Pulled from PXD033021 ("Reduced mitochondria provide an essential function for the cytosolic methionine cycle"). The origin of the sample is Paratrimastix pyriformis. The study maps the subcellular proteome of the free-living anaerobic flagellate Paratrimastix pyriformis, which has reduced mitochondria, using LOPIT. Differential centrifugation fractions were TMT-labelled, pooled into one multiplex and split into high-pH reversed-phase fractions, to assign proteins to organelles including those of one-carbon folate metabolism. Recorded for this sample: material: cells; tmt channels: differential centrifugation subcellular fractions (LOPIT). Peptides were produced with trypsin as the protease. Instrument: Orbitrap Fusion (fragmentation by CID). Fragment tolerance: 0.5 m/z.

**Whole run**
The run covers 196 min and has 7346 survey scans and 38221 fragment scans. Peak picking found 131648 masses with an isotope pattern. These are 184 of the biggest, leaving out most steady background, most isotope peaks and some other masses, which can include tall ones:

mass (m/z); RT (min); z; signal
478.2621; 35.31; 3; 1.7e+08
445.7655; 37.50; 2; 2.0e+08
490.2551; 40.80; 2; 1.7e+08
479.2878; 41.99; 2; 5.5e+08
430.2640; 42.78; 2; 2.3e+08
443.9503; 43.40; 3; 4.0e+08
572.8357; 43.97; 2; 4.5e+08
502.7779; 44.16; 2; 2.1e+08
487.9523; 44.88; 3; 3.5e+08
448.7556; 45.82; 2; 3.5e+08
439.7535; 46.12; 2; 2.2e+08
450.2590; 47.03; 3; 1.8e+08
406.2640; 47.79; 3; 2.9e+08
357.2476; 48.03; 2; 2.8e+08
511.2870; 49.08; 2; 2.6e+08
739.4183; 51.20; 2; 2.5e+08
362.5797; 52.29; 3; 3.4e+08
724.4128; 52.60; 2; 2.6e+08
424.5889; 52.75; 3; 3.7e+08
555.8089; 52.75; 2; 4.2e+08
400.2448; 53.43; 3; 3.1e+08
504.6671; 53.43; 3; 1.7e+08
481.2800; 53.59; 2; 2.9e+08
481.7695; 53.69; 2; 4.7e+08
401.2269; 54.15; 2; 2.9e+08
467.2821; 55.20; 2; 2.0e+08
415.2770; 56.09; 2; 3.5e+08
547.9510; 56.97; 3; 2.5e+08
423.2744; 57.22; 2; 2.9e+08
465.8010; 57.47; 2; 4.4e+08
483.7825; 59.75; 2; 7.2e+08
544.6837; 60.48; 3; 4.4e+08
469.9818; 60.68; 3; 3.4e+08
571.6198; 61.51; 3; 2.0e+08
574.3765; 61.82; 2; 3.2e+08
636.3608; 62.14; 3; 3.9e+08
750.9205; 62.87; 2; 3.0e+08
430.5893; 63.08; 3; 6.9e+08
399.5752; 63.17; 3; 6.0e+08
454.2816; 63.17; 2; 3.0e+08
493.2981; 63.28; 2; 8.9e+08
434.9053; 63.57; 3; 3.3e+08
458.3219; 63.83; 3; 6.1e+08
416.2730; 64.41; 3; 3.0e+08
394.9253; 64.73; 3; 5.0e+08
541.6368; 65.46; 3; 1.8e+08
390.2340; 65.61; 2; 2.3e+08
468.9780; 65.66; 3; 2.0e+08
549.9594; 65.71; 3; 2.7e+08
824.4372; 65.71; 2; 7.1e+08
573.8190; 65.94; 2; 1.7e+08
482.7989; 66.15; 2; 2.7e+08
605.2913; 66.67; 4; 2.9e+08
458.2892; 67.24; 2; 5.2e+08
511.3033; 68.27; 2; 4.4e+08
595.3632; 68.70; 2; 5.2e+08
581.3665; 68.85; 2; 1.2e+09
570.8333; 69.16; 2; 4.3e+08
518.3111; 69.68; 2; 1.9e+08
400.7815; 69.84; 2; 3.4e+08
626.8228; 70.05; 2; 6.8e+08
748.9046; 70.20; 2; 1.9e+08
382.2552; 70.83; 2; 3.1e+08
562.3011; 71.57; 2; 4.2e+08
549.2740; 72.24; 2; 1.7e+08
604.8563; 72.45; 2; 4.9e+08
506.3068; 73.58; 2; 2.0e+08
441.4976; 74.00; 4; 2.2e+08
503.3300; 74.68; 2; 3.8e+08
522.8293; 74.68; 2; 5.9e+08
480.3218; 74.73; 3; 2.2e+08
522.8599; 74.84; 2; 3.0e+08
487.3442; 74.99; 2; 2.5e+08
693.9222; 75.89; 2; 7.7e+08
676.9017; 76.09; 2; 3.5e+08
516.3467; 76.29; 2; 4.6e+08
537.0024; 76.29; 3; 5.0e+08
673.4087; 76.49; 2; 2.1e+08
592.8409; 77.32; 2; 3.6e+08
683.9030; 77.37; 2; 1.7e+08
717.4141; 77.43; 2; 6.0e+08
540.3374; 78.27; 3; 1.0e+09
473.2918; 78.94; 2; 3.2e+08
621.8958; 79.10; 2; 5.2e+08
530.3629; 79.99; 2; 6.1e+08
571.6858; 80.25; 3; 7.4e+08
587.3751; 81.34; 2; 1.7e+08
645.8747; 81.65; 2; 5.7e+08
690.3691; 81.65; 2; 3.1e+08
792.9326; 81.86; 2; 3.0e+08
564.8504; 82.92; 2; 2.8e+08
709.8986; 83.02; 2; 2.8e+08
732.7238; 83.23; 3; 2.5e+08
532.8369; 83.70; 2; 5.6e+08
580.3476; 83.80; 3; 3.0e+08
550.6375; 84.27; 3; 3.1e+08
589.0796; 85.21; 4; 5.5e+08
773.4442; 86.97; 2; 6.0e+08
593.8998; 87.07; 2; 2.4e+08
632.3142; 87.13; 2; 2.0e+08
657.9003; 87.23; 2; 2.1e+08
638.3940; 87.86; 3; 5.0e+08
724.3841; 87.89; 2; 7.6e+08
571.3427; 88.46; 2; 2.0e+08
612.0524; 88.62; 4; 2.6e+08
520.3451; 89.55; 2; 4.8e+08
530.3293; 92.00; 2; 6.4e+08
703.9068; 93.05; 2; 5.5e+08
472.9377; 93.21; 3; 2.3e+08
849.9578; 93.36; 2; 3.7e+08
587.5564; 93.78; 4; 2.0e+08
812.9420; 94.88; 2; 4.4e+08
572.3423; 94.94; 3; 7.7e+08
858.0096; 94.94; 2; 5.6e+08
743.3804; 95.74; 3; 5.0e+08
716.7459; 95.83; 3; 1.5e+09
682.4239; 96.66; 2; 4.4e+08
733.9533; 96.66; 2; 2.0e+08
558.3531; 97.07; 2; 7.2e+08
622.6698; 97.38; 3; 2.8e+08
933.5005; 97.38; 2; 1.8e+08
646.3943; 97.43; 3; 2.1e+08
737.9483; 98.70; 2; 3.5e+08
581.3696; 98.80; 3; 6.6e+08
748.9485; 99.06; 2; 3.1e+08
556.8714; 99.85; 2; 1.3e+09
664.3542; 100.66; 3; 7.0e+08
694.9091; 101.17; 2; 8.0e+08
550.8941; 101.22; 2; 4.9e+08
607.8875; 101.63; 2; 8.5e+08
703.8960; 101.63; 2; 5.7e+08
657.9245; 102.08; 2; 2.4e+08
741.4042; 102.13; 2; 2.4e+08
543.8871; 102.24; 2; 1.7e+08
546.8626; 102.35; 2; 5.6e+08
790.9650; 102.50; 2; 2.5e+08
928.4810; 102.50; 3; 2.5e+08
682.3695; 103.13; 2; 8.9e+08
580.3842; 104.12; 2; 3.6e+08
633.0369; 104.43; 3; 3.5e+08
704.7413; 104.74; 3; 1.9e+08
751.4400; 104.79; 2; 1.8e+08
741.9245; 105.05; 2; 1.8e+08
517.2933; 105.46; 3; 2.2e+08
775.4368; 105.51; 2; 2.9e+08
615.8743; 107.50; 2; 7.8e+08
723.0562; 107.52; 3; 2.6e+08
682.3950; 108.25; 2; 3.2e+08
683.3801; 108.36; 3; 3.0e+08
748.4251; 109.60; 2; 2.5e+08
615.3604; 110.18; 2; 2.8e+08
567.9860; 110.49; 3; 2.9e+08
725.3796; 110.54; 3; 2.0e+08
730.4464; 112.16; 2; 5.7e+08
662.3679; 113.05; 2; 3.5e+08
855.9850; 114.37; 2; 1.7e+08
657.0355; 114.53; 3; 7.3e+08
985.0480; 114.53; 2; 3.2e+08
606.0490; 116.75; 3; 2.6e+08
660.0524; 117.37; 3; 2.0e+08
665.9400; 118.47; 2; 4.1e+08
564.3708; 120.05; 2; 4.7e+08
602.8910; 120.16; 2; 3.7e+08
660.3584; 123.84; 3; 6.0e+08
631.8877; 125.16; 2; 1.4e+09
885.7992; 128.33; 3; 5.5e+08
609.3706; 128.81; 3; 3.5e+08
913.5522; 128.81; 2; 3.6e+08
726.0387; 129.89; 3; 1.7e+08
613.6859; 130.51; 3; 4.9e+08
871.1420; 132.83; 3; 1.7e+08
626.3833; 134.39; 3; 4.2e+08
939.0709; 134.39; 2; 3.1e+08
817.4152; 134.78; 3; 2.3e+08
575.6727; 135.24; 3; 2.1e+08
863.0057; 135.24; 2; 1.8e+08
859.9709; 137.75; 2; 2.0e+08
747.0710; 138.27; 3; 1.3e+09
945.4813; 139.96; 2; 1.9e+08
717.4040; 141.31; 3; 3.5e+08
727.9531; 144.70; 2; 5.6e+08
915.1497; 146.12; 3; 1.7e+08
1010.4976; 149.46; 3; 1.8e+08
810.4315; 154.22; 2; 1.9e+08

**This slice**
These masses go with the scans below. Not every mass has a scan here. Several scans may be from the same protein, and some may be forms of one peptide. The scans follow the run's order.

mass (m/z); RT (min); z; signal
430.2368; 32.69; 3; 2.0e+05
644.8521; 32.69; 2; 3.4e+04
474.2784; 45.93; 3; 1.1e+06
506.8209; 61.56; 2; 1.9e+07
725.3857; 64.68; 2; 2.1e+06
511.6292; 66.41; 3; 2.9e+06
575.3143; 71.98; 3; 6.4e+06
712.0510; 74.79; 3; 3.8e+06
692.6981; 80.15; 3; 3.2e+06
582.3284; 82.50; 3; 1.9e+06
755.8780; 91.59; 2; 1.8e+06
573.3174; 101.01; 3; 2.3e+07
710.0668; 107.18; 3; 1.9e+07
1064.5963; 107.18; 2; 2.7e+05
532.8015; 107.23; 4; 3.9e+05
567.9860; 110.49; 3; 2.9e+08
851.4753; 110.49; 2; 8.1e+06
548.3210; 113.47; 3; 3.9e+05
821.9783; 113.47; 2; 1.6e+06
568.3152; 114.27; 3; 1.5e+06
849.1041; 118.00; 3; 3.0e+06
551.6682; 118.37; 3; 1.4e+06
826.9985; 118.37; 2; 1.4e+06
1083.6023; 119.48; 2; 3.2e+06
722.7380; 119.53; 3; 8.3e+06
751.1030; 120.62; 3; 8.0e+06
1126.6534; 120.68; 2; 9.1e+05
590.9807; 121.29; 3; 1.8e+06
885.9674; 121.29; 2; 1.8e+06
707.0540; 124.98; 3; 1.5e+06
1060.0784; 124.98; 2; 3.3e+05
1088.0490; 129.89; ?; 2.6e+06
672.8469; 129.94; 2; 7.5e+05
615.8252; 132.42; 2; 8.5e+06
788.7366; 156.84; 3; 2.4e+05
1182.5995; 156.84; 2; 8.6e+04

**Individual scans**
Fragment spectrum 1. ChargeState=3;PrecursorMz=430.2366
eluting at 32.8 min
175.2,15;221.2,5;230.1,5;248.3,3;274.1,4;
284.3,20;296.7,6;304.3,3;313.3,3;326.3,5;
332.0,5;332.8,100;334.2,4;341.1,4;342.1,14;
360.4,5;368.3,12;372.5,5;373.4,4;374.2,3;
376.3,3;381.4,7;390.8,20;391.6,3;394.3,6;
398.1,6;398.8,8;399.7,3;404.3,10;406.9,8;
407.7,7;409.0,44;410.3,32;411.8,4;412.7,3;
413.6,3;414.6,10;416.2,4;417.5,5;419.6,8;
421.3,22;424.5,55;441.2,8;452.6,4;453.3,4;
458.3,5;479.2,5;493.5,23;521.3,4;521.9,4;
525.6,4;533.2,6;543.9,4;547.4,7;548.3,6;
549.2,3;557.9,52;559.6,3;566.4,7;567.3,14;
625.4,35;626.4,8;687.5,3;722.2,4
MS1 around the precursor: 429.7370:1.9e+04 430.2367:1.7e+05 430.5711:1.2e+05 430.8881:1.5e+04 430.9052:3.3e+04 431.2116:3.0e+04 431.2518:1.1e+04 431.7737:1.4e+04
Interpreted peaks: y1 at 175.2, b3++ at 332.8, b4++ at 368.3, p-H2O+++ at 424.5, y3 at 441.2, b6++ at 493.5, b7++ at 557.9, y5 at 625.4, y5 iso1 at 626.4
Possible peptides:
#1 [+229.1629]-RYDALHER - 85%

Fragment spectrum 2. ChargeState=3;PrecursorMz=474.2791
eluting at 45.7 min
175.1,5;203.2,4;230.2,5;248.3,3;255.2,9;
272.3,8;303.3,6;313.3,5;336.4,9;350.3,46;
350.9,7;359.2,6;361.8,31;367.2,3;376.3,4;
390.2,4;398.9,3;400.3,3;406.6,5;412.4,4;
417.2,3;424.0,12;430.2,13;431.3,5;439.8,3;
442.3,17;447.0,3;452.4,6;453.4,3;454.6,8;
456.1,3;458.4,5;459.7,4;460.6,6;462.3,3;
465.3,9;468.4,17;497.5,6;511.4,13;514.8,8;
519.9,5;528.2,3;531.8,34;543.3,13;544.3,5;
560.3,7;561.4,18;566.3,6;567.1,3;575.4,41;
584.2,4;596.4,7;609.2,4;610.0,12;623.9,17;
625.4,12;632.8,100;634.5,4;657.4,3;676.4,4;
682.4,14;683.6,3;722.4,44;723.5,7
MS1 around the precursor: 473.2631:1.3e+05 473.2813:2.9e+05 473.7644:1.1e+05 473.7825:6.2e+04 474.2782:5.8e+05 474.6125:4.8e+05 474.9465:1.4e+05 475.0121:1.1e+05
Interpreted peaks: y1 at 175.1, y2-NH3 at 255.2, b3++ or y2 at 272.3, b4++ at 350.3, b1 at 359.2, y6++ at 361.8, y3 at 400.3, b2 at 430.2, b2 iso1 at 431.3, y7++ at 439.8, p-H2O+++ at 468.4, b7++ at 511.4, y4 at 528.2, y9++ at 531.8, b3 at 543.3, b3 iso1 at 544.3, b8++ at 575.4, b9++ at 623.9, y5 at 625.4, b4-NH3 at 682.4, b4-NH3 iso1 at 683.6, y6 at 722.4, y6 iso1 at 723.5
Possible peptides:
#1 [+229.1629]-EALRPPQQPR - 99%

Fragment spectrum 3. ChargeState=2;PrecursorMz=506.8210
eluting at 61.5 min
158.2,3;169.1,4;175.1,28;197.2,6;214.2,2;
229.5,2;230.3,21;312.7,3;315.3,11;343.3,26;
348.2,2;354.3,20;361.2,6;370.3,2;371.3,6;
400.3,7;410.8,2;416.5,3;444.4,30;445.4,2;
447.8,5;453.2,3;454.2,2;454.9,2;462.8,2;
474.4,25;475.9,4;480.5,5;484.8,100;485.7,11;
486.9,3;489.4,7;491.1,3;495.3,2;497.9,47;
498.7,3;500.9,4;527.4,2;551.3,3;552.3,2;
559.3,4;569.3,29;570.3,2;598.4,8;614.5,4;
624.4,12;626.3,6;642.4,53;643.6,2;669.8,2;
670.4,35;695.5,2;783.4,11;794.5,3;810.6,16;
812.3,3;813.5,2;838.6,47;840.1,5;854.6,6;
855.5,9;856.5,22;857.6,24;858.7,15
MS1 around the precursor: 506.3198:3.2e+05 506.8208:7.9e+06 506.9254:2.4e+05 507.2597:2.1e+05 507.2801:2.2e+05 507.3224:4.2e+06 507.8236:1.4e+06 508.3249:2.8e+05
Interpreted peaks: y1-NH3 at 158.2, y1 at 175.1, a1 at 315.3, b1 at 343.3, y3-NH3 at 354.3, y3 at 371.3, b2 at 444.4, b2 iso1 at 445.4, p-H2O++ at 497.9, y5-H2O at 551.3, y5 at 569.3, y5 iso1 at 570.3, a4 at 614.5, b4-H2O at 624.4, b4 at 642.4, y6 at 670.4, a6 at 810.6, b6 at 838.6
Possible peptides:
#1 [+229.1629]-LTPTPVR - 25%
#2 [+229.1629]-ITPTPVR - 25%
I/L variants: identical fragment masses.

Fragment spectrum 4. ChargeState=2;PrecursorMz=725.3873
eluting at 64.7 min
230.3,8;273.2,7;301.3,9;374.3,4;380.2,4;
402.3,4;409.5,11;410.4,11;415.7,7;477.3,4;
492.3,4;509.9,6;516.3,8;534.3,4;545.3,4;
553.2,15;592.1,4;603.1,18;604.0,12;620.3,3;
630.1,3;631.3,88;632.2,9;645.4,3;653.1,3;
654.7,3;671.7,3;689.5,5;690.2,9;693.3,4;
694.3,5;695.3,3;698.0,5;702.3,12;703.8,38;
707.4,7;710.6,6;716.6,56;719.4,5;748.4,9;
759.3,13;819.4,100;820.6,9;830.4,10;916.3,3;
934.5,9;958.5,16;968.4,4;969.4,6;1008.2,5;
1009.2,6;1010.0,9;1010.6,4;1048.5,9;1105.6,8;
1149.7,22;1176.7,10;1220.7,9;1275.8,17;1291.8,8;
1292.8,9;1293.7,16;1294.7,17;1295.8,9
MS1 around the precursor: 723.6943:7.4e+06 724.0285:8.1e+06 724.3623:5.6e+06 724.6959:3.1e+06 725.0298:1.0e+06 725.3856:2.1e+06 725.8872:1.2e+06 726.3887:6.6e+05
Interpreted peaks: a1 at 273.2, b1 at 301.3, a2 at 374.3, b2 at 402.3, y8++ at 410.4, y4 at 492.3, b3 at 516.3, y5 at 620.3, b4 at 631.3, b4 iso1 at 632.2, b5 at 702.3, p-H2O++ at 716.6, y7 at 748.4, b6 at 759.3, y8 at 819.4, b7 at 830.4, y9-H2O at 916.3, y9 at 934.5, b8 at 958.5, y10 at 1048.5, b9 at 1105.6, y11 at 1149.7, b10 at 1176.7, b11 at 1275.8
Possible peptides:
#1 [+229.1629]-ATNDAGAQFAVR - 99%

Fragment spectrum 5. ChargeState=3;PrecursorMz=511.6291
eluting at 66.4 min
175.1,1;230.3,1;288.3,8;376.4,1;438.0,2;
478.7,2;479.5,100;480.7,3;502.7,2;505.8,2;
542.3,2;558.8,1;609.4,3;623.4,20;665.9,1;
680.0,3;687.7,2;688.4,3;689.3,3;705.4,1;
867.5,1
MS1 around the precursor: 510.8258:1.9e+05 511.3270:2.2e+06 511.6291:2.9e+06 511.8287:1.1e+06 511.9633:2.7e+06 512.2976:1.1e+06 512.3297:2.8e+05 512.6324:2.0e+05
Interpreted peaks: y2 at 288.3, b9++ at 623.4, b10++ at 680.0, b4-NH3 at 688.4
Possible peptides:
#1 [+229.1629]-LQAYASRPELR - 85%

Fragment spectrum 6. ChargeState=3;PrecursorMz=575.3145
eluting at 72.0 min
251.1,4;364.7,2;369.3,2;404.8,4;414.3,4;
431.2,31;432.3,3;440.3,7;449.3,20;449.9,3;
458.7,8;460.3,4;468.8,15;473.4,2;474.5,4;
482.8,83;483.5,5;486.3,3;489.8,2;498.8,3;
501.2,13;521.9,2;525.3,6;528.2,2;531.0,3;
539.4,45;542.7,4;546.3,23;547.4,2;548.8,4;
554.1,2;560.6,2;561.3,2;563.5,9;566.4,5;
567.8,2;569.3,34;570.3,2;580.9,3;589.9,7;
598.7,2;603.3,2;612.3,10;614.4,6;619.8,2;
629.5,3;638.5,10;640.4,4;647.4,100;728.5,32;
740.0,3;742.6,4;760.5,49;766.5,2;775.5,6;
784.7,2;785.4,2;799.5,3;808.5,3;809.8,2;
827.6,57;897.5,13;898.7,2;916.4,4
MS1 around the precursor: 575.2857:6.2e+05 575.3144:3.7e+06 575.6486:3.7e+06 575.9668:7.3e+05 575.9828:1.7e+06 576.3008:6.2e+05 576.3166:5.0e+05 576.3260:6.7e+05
Interpreted peaks: y4 at 431.2, y4 iso1 at 432.3, y8++ at 449.3, a3 at 473.4, b7++ at 482.8, y9++ at 498.8, b3 at 501.2, b8++ at 539.4, y5 at 546.3, y5 iso1 at 547.4, p-H2O+++ at 569.3, b9++ at 589.9, y11++ at 612.3, b4 at 614.4, b10-H2O++ at 638.5, y6 at 647.4, b5 at 728.5, b12++ at 740.0, y7 at 760.5, b13++ at 775.5, b6 at 827.6, y8 at 897.5, y8 iso1 at 898.7
Possible peptides:
#1 [+229.1629]-AAELNVHLTN[+0.9840]GQAR - 90%
#2 [+229.1629]-AAELNVHLTNGQ[+0.9840]AR - 5%
These differ only in where the modification sits.

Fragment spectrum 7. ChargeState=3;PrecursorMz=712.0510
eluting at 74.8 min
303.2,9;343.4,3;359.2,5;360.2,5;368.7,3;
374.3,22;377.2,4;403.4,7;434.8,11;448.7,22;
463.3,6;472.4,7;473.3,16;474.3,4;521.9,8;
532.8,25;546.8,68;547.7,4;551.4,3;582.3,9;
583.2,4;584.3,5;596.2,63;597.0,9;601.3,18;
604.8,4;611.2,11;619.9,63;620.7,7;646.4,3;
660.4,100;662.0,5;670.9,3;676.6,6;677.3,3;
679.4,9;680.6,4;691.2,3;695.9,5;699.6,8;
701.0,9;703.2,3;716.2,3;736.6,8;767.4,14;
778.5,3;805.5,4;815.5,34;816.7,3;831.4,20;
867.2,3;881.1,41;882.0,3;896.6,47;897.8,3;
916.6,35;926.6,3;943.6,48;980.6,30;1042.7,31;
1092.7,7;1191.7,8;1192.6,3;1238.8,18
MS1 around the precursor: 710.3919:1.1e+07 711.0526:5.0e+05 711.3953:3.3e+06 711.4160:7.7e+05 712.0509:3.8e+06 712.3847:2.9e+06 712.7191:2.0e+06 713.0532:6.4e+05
Interpreted peaks: y2 at 303.2, y3 at 374.3, b7++ at 448.7, y8++ at 472.4, y4 at 473.3, y4 iso1 at 474.3, y9++ at 521.9, b9++ at 546.8, b3 at 551.4, b10++ at 596.2, y5 at 601.3, y11++ at 619.9, b11++ at 660.4, b5 at 679.4, b5 iso1 at 680.6, b12-H2O++ at 701.0, b6 at 736.6, b13++ at 767.4, y7 at 815.5, y7 iso1 at 816.7, b14++ at 831.4, b15++ at 881.1, b7 at 896.6, b16++ at 916.6, y8-NH3 at 926.6, y8 at 943.6, b17++ at 980.6, y9 at 1042.7, b9 at 1092.7, b10 at 1191.7, b10 iso1 at 1192.6, y11 at 1238.8
Possible peptides:
#1 [+229.1629]-HALGAGC[+57.0215]PVVQVDQVAQR - 99%

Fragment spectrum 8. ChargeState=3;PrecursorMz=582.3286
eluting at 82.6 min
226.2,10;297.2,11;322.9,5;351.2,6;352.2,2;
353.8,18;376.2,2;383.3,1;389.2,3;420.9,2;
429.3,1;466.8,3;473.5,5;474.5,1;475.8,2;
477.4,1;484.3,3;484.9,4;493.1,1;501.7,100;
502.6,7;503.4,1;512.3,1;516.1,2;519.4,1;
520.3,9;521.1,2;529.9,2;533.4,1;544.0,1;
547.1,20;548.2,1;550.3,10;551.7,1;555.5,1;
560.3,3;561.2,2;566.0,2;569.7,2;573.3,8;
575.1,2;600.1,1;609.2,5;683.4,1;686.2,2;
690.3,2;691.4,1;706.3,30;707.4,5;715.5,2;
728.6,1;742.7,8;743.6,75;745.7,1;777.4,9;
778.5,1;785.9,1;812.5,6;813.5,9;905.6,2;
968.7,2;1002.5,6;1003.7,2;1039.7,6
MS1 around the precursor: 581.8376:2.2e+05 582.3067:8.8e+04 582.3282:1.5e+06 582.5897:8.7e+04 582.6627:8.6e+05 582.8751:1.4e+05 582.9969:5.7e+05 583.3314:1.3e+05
Interpreted peaks: y6++ at 353.8, y7++ at 389.2, b7++ at 484.9, y9++ at 501.7, b8++ at 520.3, b3 at 547.1, b3 iso1 at 548.2, y5 at 609.2, y6 at 706.3, y6 iso1 at 707.4, a5 at 715.5, b5 at 743.6, y7 at 777.4, y7 iso1 at 778.5, a6 at 812.5, y9 at 1002.5, y9 iso1 at 1003.7, b8 at 1039.7
Possible peptides:
#1 [+229.1629]-AFVPVPQAPPEAHR - 99%

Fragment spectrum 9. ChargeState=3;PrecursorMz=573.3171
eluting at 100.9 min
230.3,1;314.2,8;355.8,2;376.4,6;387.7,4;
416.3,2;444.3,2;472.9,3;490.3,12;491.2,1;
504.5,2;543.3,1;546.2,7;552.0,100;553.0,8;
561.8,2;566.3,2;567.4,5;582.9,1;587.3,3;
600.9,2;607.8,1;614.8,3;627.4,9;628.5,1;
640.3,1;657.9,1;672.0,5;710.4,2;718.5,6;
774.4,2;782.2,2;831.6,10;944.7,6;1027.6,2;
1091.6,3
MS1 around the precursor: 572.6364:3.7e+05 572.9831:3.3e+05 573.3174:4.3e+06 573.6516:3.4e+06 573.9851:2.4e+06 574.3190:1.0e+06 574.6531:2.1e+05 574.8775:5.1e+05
Interpreted peaks: y3++ at 314.2, y1 at 376.4, y4++ at 387.7, b5++ at 416.3, y5++ at 444.3, b6++ at 472.9, y2 at 490.3, y2 iso1 at 491.2, y7++ at 566.3, p-H2O+++ at 567.4, b3 at 587.3, b8++ at 614.8, y3 at 627.4, y3 iso1 at 628.5, b9++ at 672.0, b4 at 718.5, b5 at 831.6, b6 at 944.7, b7 at 1091.6
Possible peptides:
#1 [+229.1629]-DLEMLLM[+15.9949]HNK[+229.1629] - 99%

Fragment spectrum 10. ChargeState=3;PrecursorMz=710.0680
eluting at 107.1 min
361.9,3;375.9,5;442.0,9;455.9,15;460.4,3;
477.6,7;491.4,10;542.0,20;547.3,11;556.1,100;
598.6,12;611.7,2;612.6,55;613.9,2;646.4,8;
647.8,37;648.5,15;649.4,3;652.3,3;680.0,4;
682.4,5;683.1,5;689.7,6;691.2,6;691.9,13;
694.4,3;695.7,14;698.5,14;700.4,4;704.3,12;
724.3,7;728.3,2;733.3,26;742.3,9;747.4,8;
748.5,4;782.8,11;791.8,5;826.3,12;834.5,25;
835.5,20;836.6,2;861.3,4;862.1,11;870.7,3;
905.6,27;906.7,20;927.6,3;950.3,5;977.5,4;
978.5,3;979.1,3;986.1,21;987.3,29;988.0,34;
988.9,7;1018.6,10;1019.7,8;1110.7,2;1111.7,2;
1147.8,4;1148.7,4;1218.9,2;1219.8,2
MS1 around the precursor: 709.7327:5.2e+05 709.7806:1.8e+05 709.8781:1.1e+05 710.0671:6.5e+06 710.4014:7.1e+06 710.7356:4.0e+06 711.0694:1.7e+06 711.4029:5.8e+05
Interpreted peaks: b2++ at 375.9, b3++ at 455.9, y4 at 460.4, b4++ at 491.4, y5 at 547.3, b5++ at 556.1, b6++ at 612.6, y6 at 646.4, b7++ at 647.8, b8++ at 691.9, p-H2O+++ at 704.3, b9++ at 742.3, y7 at 747.4, y7 iso1 at 748.5, y8 at 834.5, b12++ at 870.7, y9 at 905.6, b14++ at 977.5, y10 at 1018.6, y10 iso1 at 1019.7, b5 at 1110.7, y11 at 1147.8, y11 iso1 at 1148.7, y12 at 1218.9, y12 iso1 at 1219.8
Possible peptides:
#1 [+229.1629]-K[+229.1629]YC[+57.0215]AEIASTVSALTR - 99%

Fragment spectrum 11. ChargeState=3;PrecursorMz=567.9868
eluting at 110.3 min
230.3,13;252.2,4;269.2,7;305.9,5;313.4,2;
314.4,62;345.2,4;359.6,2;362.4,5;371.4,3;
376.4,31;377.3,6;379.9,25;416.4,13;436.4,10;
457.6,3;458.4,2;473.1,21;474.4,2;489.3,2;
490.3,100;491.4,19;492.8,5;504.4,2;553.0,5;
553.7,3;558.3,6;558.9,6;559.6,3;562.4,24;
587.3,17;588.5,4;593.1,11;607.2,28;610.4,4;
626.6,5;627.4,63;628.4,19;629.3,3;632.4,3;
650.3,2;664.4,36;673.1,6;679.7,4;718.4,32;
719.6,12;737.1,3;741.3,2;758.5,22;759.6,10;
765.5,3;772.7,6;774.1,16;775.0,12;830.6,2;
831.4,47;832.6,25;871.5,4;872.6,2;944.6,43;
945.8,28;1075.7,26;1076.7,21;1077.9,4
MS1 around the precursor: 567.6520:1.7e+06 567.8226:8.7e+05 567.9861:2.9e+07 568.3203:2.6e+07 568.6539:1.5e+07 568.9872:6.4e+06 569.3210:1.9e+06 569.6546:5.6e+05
Against scan 9, the neutral mass is about 15.99 Da lighter. Shared peaks include scan 9's b5, b5++, b6, b6++, y1, y2, y3 and y3++. Shifted by that mass, divided by the ion's charge: scan 9's b7 to 1075.7, b8++ to 607.2, y4++ to 379.9, y5++ to 436.4, y7++ to 558.3.
Interpreted peaks: y3++ at 314.4, b1 at 345.2, y1 at 376.4, y1 iso1 at 377.3, y4++ at 379.9, b5++ at 416.4, y5++ at 436.4, b6++ at 473.1, y2 at 490.3, y2 iso1 at 491.4, y6++ at 492.8, y7++ at 558.3, p-H2O+++ at 562.4, b3 at 587.3, b8++ at 607.2, y3-NH3 at 610.4, y3 at 627.4, y3 iso1 at 628.4, b4 at 718.4, b4 iso1 at 719.6, y4 at 758.5, y4 iso1 at 759.6, b5 at 831.4, b5 iso1 at 832.6, y5 at 871.5, y5 iso1 at 872.6, b6 at 944.6, b6 iso1 at 945.8, b7 at 1075.7, b7 iso1 at 1076.7
Possible peptides:
#1 [+229.1629]-DLEMLLMHNK[+229.1629] - 99%

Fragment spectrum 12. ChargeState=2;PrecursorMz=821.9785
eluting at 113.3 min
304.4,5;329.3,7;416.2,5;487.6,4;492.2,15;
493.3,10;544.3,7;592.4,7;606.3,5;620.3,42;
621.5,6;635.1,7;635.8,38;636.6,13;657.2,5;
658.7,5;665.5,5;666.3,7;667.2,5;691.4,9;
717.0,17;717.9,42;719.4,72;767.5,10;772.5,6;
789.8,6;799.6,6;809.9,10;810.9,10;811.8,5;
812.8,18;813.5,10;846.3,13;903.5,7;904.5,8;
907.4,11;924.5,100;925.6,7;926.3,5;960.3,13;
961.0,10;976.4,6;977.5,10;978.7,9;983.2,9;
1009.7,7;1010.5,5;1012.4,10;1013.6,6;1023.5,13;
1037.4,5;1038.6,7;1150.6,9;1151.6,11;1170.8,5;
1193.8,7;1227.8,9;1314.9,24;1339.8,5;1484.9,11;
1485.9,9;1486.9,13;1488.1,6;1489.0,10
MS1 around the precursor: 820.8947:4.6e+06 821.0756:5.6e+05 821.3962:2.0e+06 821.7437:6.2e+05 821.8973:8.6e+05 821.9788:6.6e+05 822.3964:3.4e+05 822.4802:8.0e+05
Interpreted peaks: b1 at 329.3, b2 at 416.2, a4 at 592.4, b4 at 620.3, b4 iso1 at 621.5, a5 at 691.4, b5 at 719.4, p-H2O++ at 812.8, y9-NH3 at 907.4, y9 at 924.5, y9 iso1 at 925.6, y10 at 1023.5, y12 at 1227.8
Possible peptides:
#1 [+229.1629]-VSGFVPPQGSLLGR - 90%

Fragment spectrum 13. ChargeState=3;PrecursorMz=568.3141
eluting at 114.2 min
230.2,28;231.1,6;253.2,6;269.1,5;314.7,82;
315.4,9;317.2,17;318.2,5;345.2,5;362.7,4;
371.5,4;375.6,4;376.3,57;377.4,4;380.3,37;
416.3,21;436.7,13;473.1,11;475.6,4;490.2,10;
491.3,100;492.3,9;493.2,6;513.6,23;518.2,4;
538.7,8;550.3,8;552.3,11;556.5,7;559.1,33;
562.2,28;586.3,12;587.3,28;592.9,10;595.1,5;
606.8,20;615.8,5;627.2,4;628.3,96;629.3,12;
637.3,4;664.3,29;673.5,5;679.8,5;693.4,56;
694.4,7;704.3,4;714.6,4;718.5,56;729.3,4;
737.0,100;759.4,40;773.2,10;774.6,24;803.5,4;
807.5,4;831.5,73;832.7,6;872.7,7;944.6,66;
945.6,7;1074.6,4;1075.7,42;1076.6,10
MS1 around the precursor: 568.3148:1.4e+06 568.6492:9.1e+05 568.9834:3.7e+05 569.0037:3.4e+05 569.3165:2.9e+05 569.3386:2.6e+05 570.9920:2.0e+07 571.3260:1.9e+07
Against scan 11, this peptide measures about 0.98 Da heavier. Shared peaks include that scan's b6, b6++, b7, b8++, y1, y3++, y4++ and y5++.
Interpreted peaks: y3++ at 314.7, a1 at 317.2, b1 at 345.2, y1 at 376.3, y1 iso1 at 377.4, y4++ at 380.3, b5++ at 416.3, y5++ at 436.7, b6++ at 473.1, y2 at 491.3, y2 iso1 at 492.3, b7++ at 538.7, y7++ at 559.1, b3 at 587.3, b8++ at 606.8, y3 at 628.3, y3 iso1 at 629.3, b9++ at 664.3, b4 at 718.5, y4 at 759.4, b5 at 831.5, b5 iso1 at 832.7, y5 at 872.7, b6 at 944.6, b6 iso1 at 945.6, b7 at 1075.7, b7 iso1 at 1076.6
Possible peptides:
#1 [+229.1629]-DLEMLLMHN[+0.9840]K[+229.1629] - 99%

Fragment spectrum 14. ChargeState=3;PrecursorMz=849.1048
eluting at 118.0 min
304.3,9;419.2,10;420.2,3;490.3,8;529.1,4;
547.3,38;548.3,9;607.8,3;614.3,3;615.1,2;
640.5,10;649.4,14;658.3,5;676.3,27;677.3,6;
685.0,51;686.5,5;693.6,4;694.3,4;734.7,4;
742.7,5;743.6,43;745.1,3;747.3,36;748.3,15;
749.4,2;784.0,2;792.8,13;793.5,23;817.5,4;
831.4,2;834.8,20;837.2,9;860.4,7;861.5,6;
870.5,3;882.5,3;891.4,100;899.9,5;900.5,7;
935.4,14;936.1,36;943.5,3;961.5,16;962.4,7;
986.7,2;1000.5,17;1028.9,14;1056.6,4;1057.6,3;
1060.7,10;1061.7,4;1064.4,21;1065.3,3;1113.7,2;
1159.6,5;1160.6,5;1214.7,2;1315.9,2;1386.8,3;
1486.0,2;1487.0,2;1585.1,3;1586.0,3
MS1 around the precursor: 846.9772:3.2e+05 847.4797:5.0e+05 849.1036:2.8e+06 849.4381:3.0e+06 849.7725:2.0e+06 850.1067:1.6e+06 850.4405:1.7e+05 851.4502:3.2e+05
Interpreted peaks: y2 at 304.3, y3 at 419.2, y3 iso1 at 420.2, y4 at 490.3, y5 at 547.3, y5 iso1 at 548.3, b4 at 614.3, b12-H2O++ at 649.4, y6 at 676.3, y6 iso1 at 677.3, b13-H2O++ at 685.0, b14++ at 743.6, y7 at 747.3, y7 iso1 at 748.3, b15-H2O++ at 784.0, b15++ at 792.8, b16-H2O++ at 834.8, y8 at 860.4, b7 at 870.5, b17-H2O++ at 891.4, b18++ at 935.4, y9-H2O at 943.5, y9 at 961.5, y9 iso1 at 962.4, b19++ at 1000.5, b20++ at 1028.9, b9 at 1056.6, b9 iso1 at 1057.6, y10 at 1060.7, y10 iso1 at 1061.7, b21++ at 1064.4, b10 at 1113.7, y11 at 1159.6, b11 at 1214.7, b12 at 1315.9, b13 at 1386.8, b15 at 1585.1
Possible peptides:
#1 [+229.1629]-EAALAGQDAGTTAVVTLAEGADER - 99%

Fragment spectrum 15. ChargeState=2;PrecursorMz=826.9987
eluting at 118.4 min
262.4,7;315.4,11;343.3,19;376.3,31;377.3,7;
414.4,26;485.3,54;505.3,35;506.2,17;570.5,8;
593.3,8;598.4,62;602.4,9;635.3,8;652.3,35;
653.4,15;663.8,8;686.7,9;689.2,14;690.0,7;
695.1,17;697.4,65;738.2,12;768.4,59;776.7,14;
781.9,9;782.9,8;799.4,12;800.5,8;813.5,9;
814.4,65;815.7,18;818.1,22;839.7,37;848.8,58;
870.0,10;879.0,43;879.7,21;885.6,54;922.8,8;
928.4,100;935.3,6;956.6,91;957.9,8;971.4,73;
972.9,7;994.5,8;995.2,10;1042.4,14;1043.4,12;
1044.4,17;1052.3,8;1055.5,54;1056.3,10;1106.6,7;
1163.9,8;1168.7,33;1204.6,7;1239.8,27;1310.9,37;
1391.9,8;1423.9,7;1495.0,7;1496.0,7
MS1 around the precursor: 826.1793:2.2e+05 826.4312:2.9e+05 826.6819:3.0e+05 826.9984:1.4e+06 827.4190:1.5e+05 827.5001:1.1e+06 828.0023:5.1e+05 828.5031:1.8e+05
Interpreted peaks: y2 at 262.4, a1 at 315.4, b1 at 343.3, b2 at 414.4, b3 at 485.3, a4 at 570.5, b4 at 598.4, b5 at 697.4, b6 at 768.4, y7 at 814.4, p-H2O++ at 818.1, b7 at 839.7, y8 at 885.6, y9 at 956.6, y10 at 1055.5, b10 at 1163.9, y11 at 1168.7, y12 at 1239.8, y13 at 1310.9, b12 at 1391.9
Possible peptides:
#1 [+229.1629]-LAALVAAPVQVESR - 99%

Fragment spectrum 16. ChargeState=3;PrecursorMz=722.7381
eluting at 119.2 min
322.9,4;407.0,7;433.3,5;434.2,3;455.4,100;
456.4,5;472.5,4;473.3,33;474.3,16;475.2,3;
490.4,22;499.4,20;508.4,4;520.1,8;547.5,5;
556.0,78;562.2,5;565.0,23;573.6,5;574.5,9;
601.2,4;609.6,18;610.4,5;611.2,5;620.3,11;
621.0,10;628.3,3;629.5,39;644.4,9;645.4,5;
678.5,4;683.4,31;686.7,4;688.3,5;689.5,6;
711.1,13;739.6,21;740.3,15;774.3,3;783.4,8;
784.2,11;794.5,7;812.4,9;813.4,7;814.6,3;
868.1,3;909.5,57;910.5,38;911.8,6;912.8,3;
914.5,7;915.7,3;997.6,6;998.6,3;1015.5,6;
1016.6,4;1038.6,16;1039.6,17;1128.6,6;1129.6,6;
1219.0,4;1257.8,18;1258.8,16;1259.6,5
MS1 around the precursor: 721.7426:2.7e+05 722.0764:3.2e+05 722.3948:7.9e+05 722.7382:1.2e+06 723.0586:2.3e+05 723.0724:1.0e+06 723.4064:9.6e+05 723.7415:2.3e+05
Interpreted peaks: y6++ at 322.9, y9++ at 455.4, y10++ at 520.1, y5 at 547.5, b9-H2O++ at 556.0, b9++ at 565.0, b10-H2O++ at 620.3, b4 at 628.3, b10++ at 629.5, y6 at 644.4, y6 iso1 at 645.4, y8-H2O at 794.5, y8 at 812.4, y9 at 909.5, y9 iso1 at 910.5, b7 at 914.5, b7 iso1 at 915.7, b8-H2O at 997.6, b8 at 1015.5, b8 iso1 at 1016.6, y10 at 1038.6, b9 at 1128.6, b10 at 1257.8, b10 iso1 at 1258.8
Possible peptides:
#1 [+229.1629]-IGLDGQTTIEPPAPLTGTR - 99%

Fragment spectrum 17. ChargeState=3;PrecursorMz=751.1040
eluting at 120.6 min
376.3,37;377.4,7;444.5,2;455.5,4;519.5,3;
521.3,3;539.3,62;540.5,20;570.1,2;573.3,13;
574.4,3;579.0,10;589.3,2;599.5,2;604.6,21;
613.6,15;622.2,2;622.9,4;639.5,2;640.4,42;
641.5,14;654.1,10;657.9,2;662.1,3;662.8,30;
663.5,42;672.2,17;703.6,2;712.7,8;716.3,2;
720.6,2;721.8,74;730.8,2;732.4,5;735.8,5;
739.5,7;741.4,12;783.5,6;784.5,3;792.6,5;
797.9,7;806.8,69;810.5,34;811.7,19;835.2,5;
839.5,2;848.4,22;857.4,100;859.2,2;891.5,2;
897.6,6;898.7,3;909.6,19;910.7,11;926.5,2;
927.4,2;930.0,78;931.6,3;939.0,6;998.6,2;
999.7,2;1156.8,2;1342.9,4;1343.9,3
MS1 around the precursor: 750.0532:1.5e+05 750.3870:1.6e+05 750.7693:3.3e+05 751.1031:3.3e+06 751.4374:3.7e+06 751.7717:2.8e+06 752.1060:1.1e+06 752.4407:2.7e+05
Interpreted peaks: y1 at 376.3, y6++ at 455.5, y2-H2O at 521.3, y2 at 539.3, y2 iso1 at 540.5, b3 at 573.3, b3 iso1 at 574.4, b9++ at 579.0, b10-H2O++ at 613.6, y3 at 640.4, y3 iso1 at 641.5, b11-H2O++ at 662.8, b11++ at 672.2, b12++ at 721.8, b13-H2O++ or b13-NH3++ at 741.4, b5 at 783.5, b5 iso1 at 784.5, b14++ at 806.8, y5 at 810.5, y5 iso1 at 811.7, b15++ at 857.4, b6 at 897.6, b6 iso1 at 898.7, y6 at 909.6, y6 iso1 at 910.7, b7 at 998.6, b7 iso1 at 999.7, b9 at 1156.8, b11 at 1342.9, b11 iso1 at 1343.9
Possible peptides:
#1 [+229.1629]-TLEPINTGTSVVGITYK[+229.1629] - 99%

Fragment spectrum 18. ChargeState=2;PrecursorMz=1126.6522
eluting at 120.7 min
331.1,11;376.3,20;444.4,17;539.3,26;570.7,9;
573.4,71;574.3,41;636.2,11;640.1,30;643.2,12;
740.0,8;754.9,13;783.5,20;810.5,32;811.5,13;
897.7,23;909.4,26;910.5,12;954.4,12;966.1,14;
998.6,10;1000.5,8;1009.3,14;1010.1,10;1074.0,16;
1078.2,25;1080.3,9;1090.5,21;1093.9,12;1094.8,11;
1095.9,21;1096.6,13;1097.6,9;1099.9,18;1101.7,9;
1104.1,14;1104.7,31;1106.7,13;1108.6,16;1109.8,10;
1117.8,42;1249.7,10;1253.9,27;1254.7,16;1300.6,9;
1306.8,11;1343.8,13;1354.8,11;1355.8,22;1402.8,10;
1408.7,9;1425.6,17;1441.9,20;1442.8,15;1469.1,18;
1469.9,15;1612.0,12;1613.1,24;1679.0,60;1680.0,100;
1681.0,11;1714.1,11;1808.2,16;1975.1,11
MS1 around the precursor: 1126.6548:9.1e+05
Interpreted peaks: b1 at 331.1, y1 at 376.3, b2 at 444.4, y2 at 539.3, b3 at 573.4, b5 at 783.5, y5 at 810.5, y5 iso1 at 811.5, b6 at 897.7, y6 at 909.4, y6 iso1 at 910.5, b7 at 998.6, y8 at 1095.9, y10 at 1253.9, y10 iso1 at 1254.7, y11 at 1354.8, b12 at 1441.9, b12 iso1 at 1442.8, y12 at 1469.1, y12 iso1 at 1469.9, b14 at 1612.0, y14 at 1679.0, y15 at 1808.2
Possible peptides:
#1 [+229.1629]-TLEPINTGTSVVGITYK[+229.1629] as its M+1 isotope - 99%

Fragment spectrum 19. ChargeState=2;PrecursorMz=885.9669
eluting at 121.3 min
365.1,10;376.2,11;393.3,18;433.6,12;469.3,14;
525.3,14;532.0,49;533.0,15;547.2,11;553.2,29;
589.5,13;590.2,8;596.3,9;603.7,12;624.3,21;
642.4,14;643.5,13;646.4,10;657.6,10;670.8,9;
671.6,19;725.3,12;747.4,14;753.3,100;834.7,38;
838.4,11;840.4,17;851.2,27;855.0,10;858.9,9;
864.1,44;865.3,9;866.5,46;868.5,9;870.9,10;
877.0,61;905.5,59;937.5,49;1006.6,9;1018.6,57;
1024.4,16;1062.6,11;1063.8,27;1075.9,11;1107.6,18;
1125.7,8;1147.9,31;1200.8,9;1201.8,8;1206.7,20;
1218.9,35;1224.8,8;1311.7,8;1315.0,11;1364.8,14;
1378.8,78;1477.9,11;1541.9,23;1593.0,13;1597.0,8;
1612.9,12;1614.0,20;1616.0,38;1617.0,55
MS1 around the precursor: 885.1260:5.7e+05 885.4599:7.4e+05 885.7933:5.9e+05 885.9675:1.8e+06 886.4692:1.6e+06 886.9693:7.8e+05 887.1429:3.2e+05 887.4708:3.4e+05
Compared with scan 10, this peptide measures about 357.26 Da lighter. Shared peaks include scan 10's y5, y6, y7, y8, y9, y10, y11 and y12. Shifted by that mass: scan 10's b5 to 753.3 (b4 here).
Interpreted peaks: a1 at 365.1, b1 at 393.3, a2 at 525.3, y5 at 547.2, b2 at 553.2, a3 at 596.3, b3 at 624.3, y6 at 646.4, a4 at 725.3, y7 at 747.4, b4 at 753.3, y8 at 834.7, a5 at 838.4, b5 at 866.5, p-H2O++ at 877.0, y9 at 905.5, b6 at 937.5, b7-H2O at 1006.6, y10 at 1018.6, b7 at 1024.4, b8-H2O at 1107.6, b8 at 1125.7, y11 at 1147.9, y12-H2O at 1200.8, b9-H2O at 1206.7, y12 at 1218.9, b9 at 1224.8, b10 at 1311.7, b11-H2O at 1364.8, y13 at 1378.8, b12-H2O at 1477.9, b13 at 1597.0
Possible peptides:
#1 [+229.1629]-YC[+57.0215]AEIASTVSALTR - 99%

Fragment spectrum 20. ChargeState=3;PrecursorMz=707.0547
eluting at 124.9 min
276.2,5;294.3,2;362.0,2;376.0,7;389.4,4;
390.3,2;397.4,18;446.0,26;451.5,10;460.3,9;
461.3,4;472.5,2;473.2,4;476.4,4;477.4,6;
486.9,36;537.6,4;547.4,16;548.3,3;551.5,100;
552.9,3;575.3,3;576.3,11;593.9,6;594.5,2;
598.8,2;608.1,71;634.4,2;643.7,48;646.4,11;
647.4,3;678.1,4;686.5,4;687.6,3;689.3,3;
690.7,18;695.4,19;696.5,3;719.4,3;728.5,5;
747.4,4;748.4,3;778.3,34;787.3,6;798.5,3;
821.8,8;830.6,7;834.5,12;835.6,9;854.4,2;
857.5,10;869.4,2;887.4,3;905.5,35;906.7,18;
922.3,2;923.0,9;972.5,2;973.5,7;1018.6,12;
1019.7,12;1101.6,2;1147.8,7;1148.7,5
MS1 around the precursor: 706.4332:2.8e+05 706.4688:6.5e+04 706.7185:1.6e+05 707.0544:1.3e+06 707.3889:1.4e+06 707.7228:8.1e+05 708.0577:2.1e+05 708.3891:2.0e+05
Against scan 10, the neutral mass is about 9.04 Da lighter. Recurring here: that scan's y4, y5, y6, y7, y8, y9 and y10. Moved by the same mass, divided by the ion's charge: that scan's b3++ to 451.5, b4++ to 486.9, b5 to 1101.6, b5++ to 551.5, b6++ to 608.1.
Interpreted peaks: y2 at 276.2, b1++ at 294.3, y3 at 389.4, b3++ at 451.5, y4 at 460.3, b4++ at 486.9, y5 at 547.4, y5 iso1 at 548.3, b5++ at 551.5, b6++ at 608.1, b7++ at 643.7, y6 at 646.4, y6 iso1 at 647.4, y7 at 747.4, b11-H2O++ or b11-NH3++ at 821.8, b11++ at 830.6, y8 at 834.5, y9 at 905.5, y9 iso1 at 906.7, b4 at 972.5, y10 at 1018.6, b5 at 1101.6
Possible peptides:
#1 [+229.1629]-K[+229.1629]YC[+47.9847]AEIASTVSALTR - 85%

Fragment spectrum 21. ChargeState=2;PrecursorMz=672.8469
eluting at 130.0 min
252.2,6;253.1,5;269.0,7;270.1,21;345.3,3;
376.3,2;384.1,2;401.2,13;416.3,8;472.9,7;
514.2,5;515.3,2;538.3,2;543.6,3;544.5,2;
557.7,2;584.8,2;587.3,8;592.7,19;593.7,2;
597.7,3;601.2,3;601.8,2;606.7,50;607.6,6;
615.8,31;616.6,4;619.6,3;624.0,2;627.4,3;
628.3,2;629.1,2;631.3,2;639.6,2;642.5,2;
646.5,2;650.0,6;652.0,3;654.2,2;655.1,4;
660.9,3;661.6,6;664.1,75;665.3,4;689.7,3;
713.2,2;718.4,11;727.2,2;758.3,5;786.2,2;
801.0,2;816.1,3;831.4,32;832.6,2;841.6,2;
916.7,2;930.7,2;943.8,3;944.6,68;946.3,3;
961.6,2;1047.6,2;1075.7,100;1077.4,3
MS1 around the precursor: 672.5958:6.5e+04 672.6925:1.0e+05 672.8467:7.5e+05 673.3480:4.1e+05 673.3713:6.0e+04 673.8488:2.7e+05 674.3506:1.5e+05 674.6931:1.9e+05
Against scan 11, this peptide measures about 357.26 Da lighter. The peaks in common include that scan's b1, b3, b4, b5, b6, b7 and b8++. Moved by the same mass: that scan's y3 to 270.1 (y2 here), y4 to 401.2 (y3 here), y5 to 514.2 (y4 here).
Interpreted peaks: y2-H2O at 252.2, y2 at 270.1, b1 at 345.3, y3-NH3 at 384.1, y3 at 401.2, y4 at 514.2, y4 iso1 at 515.3, b3 at 587.3, b8++ at 606.7, y5 at 627.4, p-H2O++ at 664.1, b4 at 718.4, y6 at 758.3, b5 at 831.4, b5 iso1 at 832.6, b6 at 944.6, b7 at 1075.7
Possible peptides:
#1 [+229.1629]-DLEMLLMHN - 99%

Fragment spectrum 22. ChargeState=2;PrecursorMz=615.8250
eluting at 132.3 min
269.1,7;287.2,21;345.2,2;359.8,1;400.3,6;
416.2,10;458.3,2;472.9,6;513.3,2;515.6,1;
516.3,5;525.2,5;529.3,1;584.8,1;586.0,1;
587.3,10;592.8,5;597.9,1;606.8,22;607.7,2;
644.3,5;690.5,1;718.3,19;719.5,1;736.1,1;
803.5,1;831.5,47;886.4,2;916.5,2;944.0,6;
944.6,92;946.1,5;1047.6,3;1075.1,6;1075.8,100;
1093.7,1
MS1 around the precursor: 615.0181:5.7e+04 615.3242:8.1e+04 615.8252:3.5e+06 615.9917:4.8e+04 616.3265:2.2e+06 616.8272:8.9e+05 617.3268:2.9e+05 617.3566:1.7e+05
Relative to scan 21, the neutral mass is about 114.04 Da lighter. The peaks in common include scan 21's b1, b3, b4, b5 and b6. Shifted by that mass: that scan's y3 to 287.2 (y2 here), y4 to 400.3 (y3 here), y5 to 513.3 (y4 here), y6 to 644.3 (y5 here).
Interpreted peaks: y2-H2O at 269.1, y2 at 287.2, b1 at 345.2, y3 at 400.3, b2 at 458.3, y4 at 513.3, b3 at 587.3, p-H2O++ at 606.8, y5 at 644.3, b4 at 718.3, b4 iso1 at 719.5, b5 at 831.5, b6 at 944.6, a7 at 1047.6
Possible peptides:
#1 [+229.1629]-DLEMLLMH - 99%

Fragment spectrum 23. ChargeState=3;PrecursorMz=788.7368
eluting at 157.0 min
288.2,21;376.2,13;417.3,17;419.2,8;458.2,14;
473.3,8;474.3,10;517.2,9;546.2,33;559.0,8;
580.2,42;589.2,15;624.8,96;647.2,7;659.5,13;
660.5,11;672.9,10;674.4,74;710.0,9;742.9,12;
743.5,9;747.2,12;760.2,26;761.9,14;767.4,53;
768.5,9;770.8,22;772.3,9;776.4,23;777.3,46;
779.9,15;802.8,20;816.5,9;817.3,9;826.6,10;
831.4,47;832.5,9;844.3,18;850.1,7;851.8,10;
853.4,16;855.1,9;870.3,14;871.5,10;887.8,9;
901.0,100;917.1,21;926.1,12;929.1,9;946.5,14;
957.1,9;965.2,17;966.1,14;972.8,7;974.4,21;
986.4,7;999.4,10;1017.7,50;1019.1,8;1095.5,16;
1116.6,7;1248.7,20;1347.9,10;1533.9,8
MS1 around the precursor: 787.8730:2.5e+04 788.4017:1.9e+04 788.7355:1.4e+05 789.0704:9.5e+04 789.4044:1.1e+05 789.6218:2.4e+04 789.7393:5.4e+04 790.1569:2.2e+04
Interpreted peaks: y2 at 288.2, y3 at 417.3, b2 at 458.2, y4 at 546.2, y9++ at 559.0, b9-H2O++ at 580.2, b9++ at 589.2, b10++ at 624.8, y5 at 659.5, b11++ at 674.4, y13++ at 710.0, y6-NH3 at 743.5, y6 at 760.2, b12++ at 767.4, b13++ at 802.8, b5 at 817.3, y7 at 831.4, y7 iso1 at 832.5, b14++ at 853.4, b15-H2O++ at 901.0, b6 at 946.5, b16++ at 974.4, y8 at 1017.7, b18++ at 1095.5, y9 at 1116.6, b10 at 1248.7, b11 at 1347.9, b12 at 1533.9
Possible peptides:
#1 [+229.1629]-EVPDFESSGAVWATLEEIR - 99%

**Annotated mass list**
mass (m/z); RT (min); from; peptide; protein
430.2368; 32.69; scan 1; [+229.1629]-RYDALHER; Sugar O-acetyltransferase (A0ABQ8URL5)
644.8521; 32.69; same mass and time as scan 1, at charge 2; [+229.1629]-RYDALHER; Sugar O-acetyltransferase (A0ABQ8URL5)
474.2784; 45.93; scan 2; [+229.1629]-EALRPPQQPR; Membrane-associated apoptosis protein (A0ABQ8UUG7)
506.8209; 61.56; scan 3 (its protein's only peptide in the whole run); [+229.1629]-LTPTPVR (only a guess); Eukaryotic translation initiation factor 2 subunit alpha (A0ABQ8UTP2), if the peptide is right (rests on one peptide)
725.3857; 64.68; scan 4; [+229.1629]-ATNDAGAQFAVR; Sugar O-acetyltransferase (A0ABQ8URL5)
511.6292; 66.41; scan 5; [+229.1629]-LQAYASRPELR; Membrane-associated apoptosis protein (A0ABQ8UUG7)
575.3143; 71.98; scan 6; [+229.1629]-AAELNVHLTN[+0.9840]GQAR (site uncertain); Ribosomal protein L32 (A0ABQ8UV44)
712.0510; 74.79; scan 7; [+229.1629]-HALGAGC[+57.0215]PVVQVDQVAQR; Membrane-associated apoptosis protein (A0ABQ8UUG7)
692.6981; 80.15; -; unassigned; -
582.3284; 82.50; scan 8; [+229.1629]-AFVPVPQAPPEAHR; Membrane-associated apoptosis protein (A0ABQ8UUG7)
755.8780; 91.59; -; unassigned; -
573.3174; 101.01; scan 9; [+229.1629]-DLEMLLM[+15.9949]HNK[+229.1629]; Ribosomal protein L32 (A0ABQ8UV44)
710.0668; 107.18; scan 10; [+229.1629]-K[+229.1629]YC[+57.0215]AEIASTVSALTR; Ribosomal protein L32 (A0ABQ8UV44)
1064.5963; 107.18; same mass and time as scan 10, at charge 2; [+229.1629]-K[+229.1629]YC[+57.0215]AEIASTVSALTR; Ribosomal protein L32 (A0ABQ8UV44)
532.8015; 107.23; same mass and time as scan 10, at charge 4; [+229.1629]-K[+229.1629]YC[+57.0215]AEIASTVSALTR; Ribosomal protein L32 (A0ABQ8UV44)
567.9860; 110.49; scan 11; [+229.1629]-DLEMLLMHNK[+229.1629]; Ribosomal protein L32 (A0ABQ8UV44)
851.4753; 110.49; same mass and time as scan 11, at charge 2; [+229.1629]-DLEMLLMHNK[+229.1629]; Ribosomal protein L32 (A0ABQ8UV44)
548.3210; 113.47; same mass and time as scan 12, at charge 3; [+229.1629]-VSGFVPPQGSLLGR; Membrane-associated apoptosis protein (A0ABQ8UUG7)
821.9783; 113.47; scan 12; [+229.1629]-VSGFVPPQGSLLGR; Membrane-associated apoptosis protein (A0ABQ8UUG7)
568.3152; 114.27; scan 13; [+229.1629]-DLEMLLMHN[+0.9840]K[+229.1629]; Ribosomal protein L32 (A0ABQ8UV44)
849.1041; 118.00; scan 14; [+229.1629]-EAALAGQDAGTTAVVTLAEGADER; Membrane-associated apoptosis protein (A0ABQ8UUG7)
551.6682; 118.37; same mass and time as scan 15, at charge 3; [+229.1629]-LAALVAAPVQVESR; Membrane-associated apoptosis protein (A0ABQ8UUG7)
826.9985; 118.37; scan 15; [+229.1629]-LAALVAAPVQVESR; Membrane-associated apoptosis protein (A0ABQ8UUG7)
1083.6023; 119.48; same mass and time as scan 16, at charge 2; [+229.1629]-IGLDGQTTIEPPAPLTGTR; Proteasome subunit beta (A0ABQ8UJX6)
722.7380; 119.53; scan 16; [+229.1629]-IGLDGQTTIEPPAPLTGTR; Proteasome subunit beta (A0ABQ8UJX6)
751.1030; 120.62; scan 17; [+229.1629]-TLEPINTGTSVVGITYK[+229.1629]; Proteasome subunit beta (A0ABQ8UJX6)
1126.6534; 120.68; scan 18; [+229.1629]-TLEPINTGTSVVGITYK[+229.1629] as its M+1 isotope; Proteasome subunit beta (A0ABQ8UJX6)
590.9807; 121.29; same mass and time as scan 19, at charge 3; [+229.1629]-YC[+57.0215]AEIASTVSALTR; Ribosomal protein L32 (A0ABQ8UV44)
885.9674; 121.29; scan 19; [+229.1629]-YC[+57.0215]AEIASTVSALTR; Ribosomal protein L32 (A0ABQ8UV44)
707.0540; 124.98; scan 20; [+229.1629]-K[+229.1629]YC[+47.9847]AEIASTVSALTR; Ribosomal protein L32 (A0ABQ8UV44)
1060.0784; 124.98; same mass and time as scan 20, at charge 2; [+229.1629]-K[+229.1629]YC[+47.9847]AEIASTVSALTR; Ribosomal protein L32 (A0ABQ8UV44)
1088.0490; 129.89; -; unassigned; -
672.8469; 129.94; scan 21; [+229.1629]-DLEMLLMHN; Ribosomal protein L32 (A0ABQ8UV44)
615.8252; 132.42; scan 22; [+229.1629]-DLEMLLMH; Ribosomal protein L32 (A0ABQ8UV44)
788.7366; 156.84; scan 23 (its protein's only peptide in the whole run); [+229.1629]-EVPDFESSGAVWATLEEIR; NUDIX hydrolase (A0ABQ8UQJ5) (rests on one peptide)
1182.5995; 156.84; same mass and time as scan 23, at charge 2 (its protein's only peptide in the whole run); [+229.1629]-EVPDFESSGAVWATLEEIR; NUDIX hydrolase (A0ABQ8UQJ5) (rests on one peptide)

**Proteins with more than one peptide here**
- Scans 1 and 4: 2 peptides of Sugar O-acetyltransferase (PAPYR_2630, A0ABQ8URL5). These scans cover residues 65-76 and 166-173 of its 553 residues.
- Scans 2, 5, 7, 8, 12, 14 and 15: 7 peptides of Membrane-associated apoptosis protein (PAPYR_1946, A0ABQ8UUG7). These scans cover residues 114-127, 443-456, 572-595, 966-983, 1080-1104 and 1557-1566 of its 1672 residues.
- Scans 6, 9, 10, 11, 13, 19, 20, 21 and 22: 6 peptides of Ribosomal protein L32 (PAPYR_203, A0ABQ8UV44). These scans cover residues 76-100 and 107-120 of its 127 residues.
- Scans 16, 17 and 18: 2 peptides of Proteasome subunit beta (PAPYR_6071, A0ABQ8UJX6). These scans cover residues 8-24 and 196-214 of its 224 residues.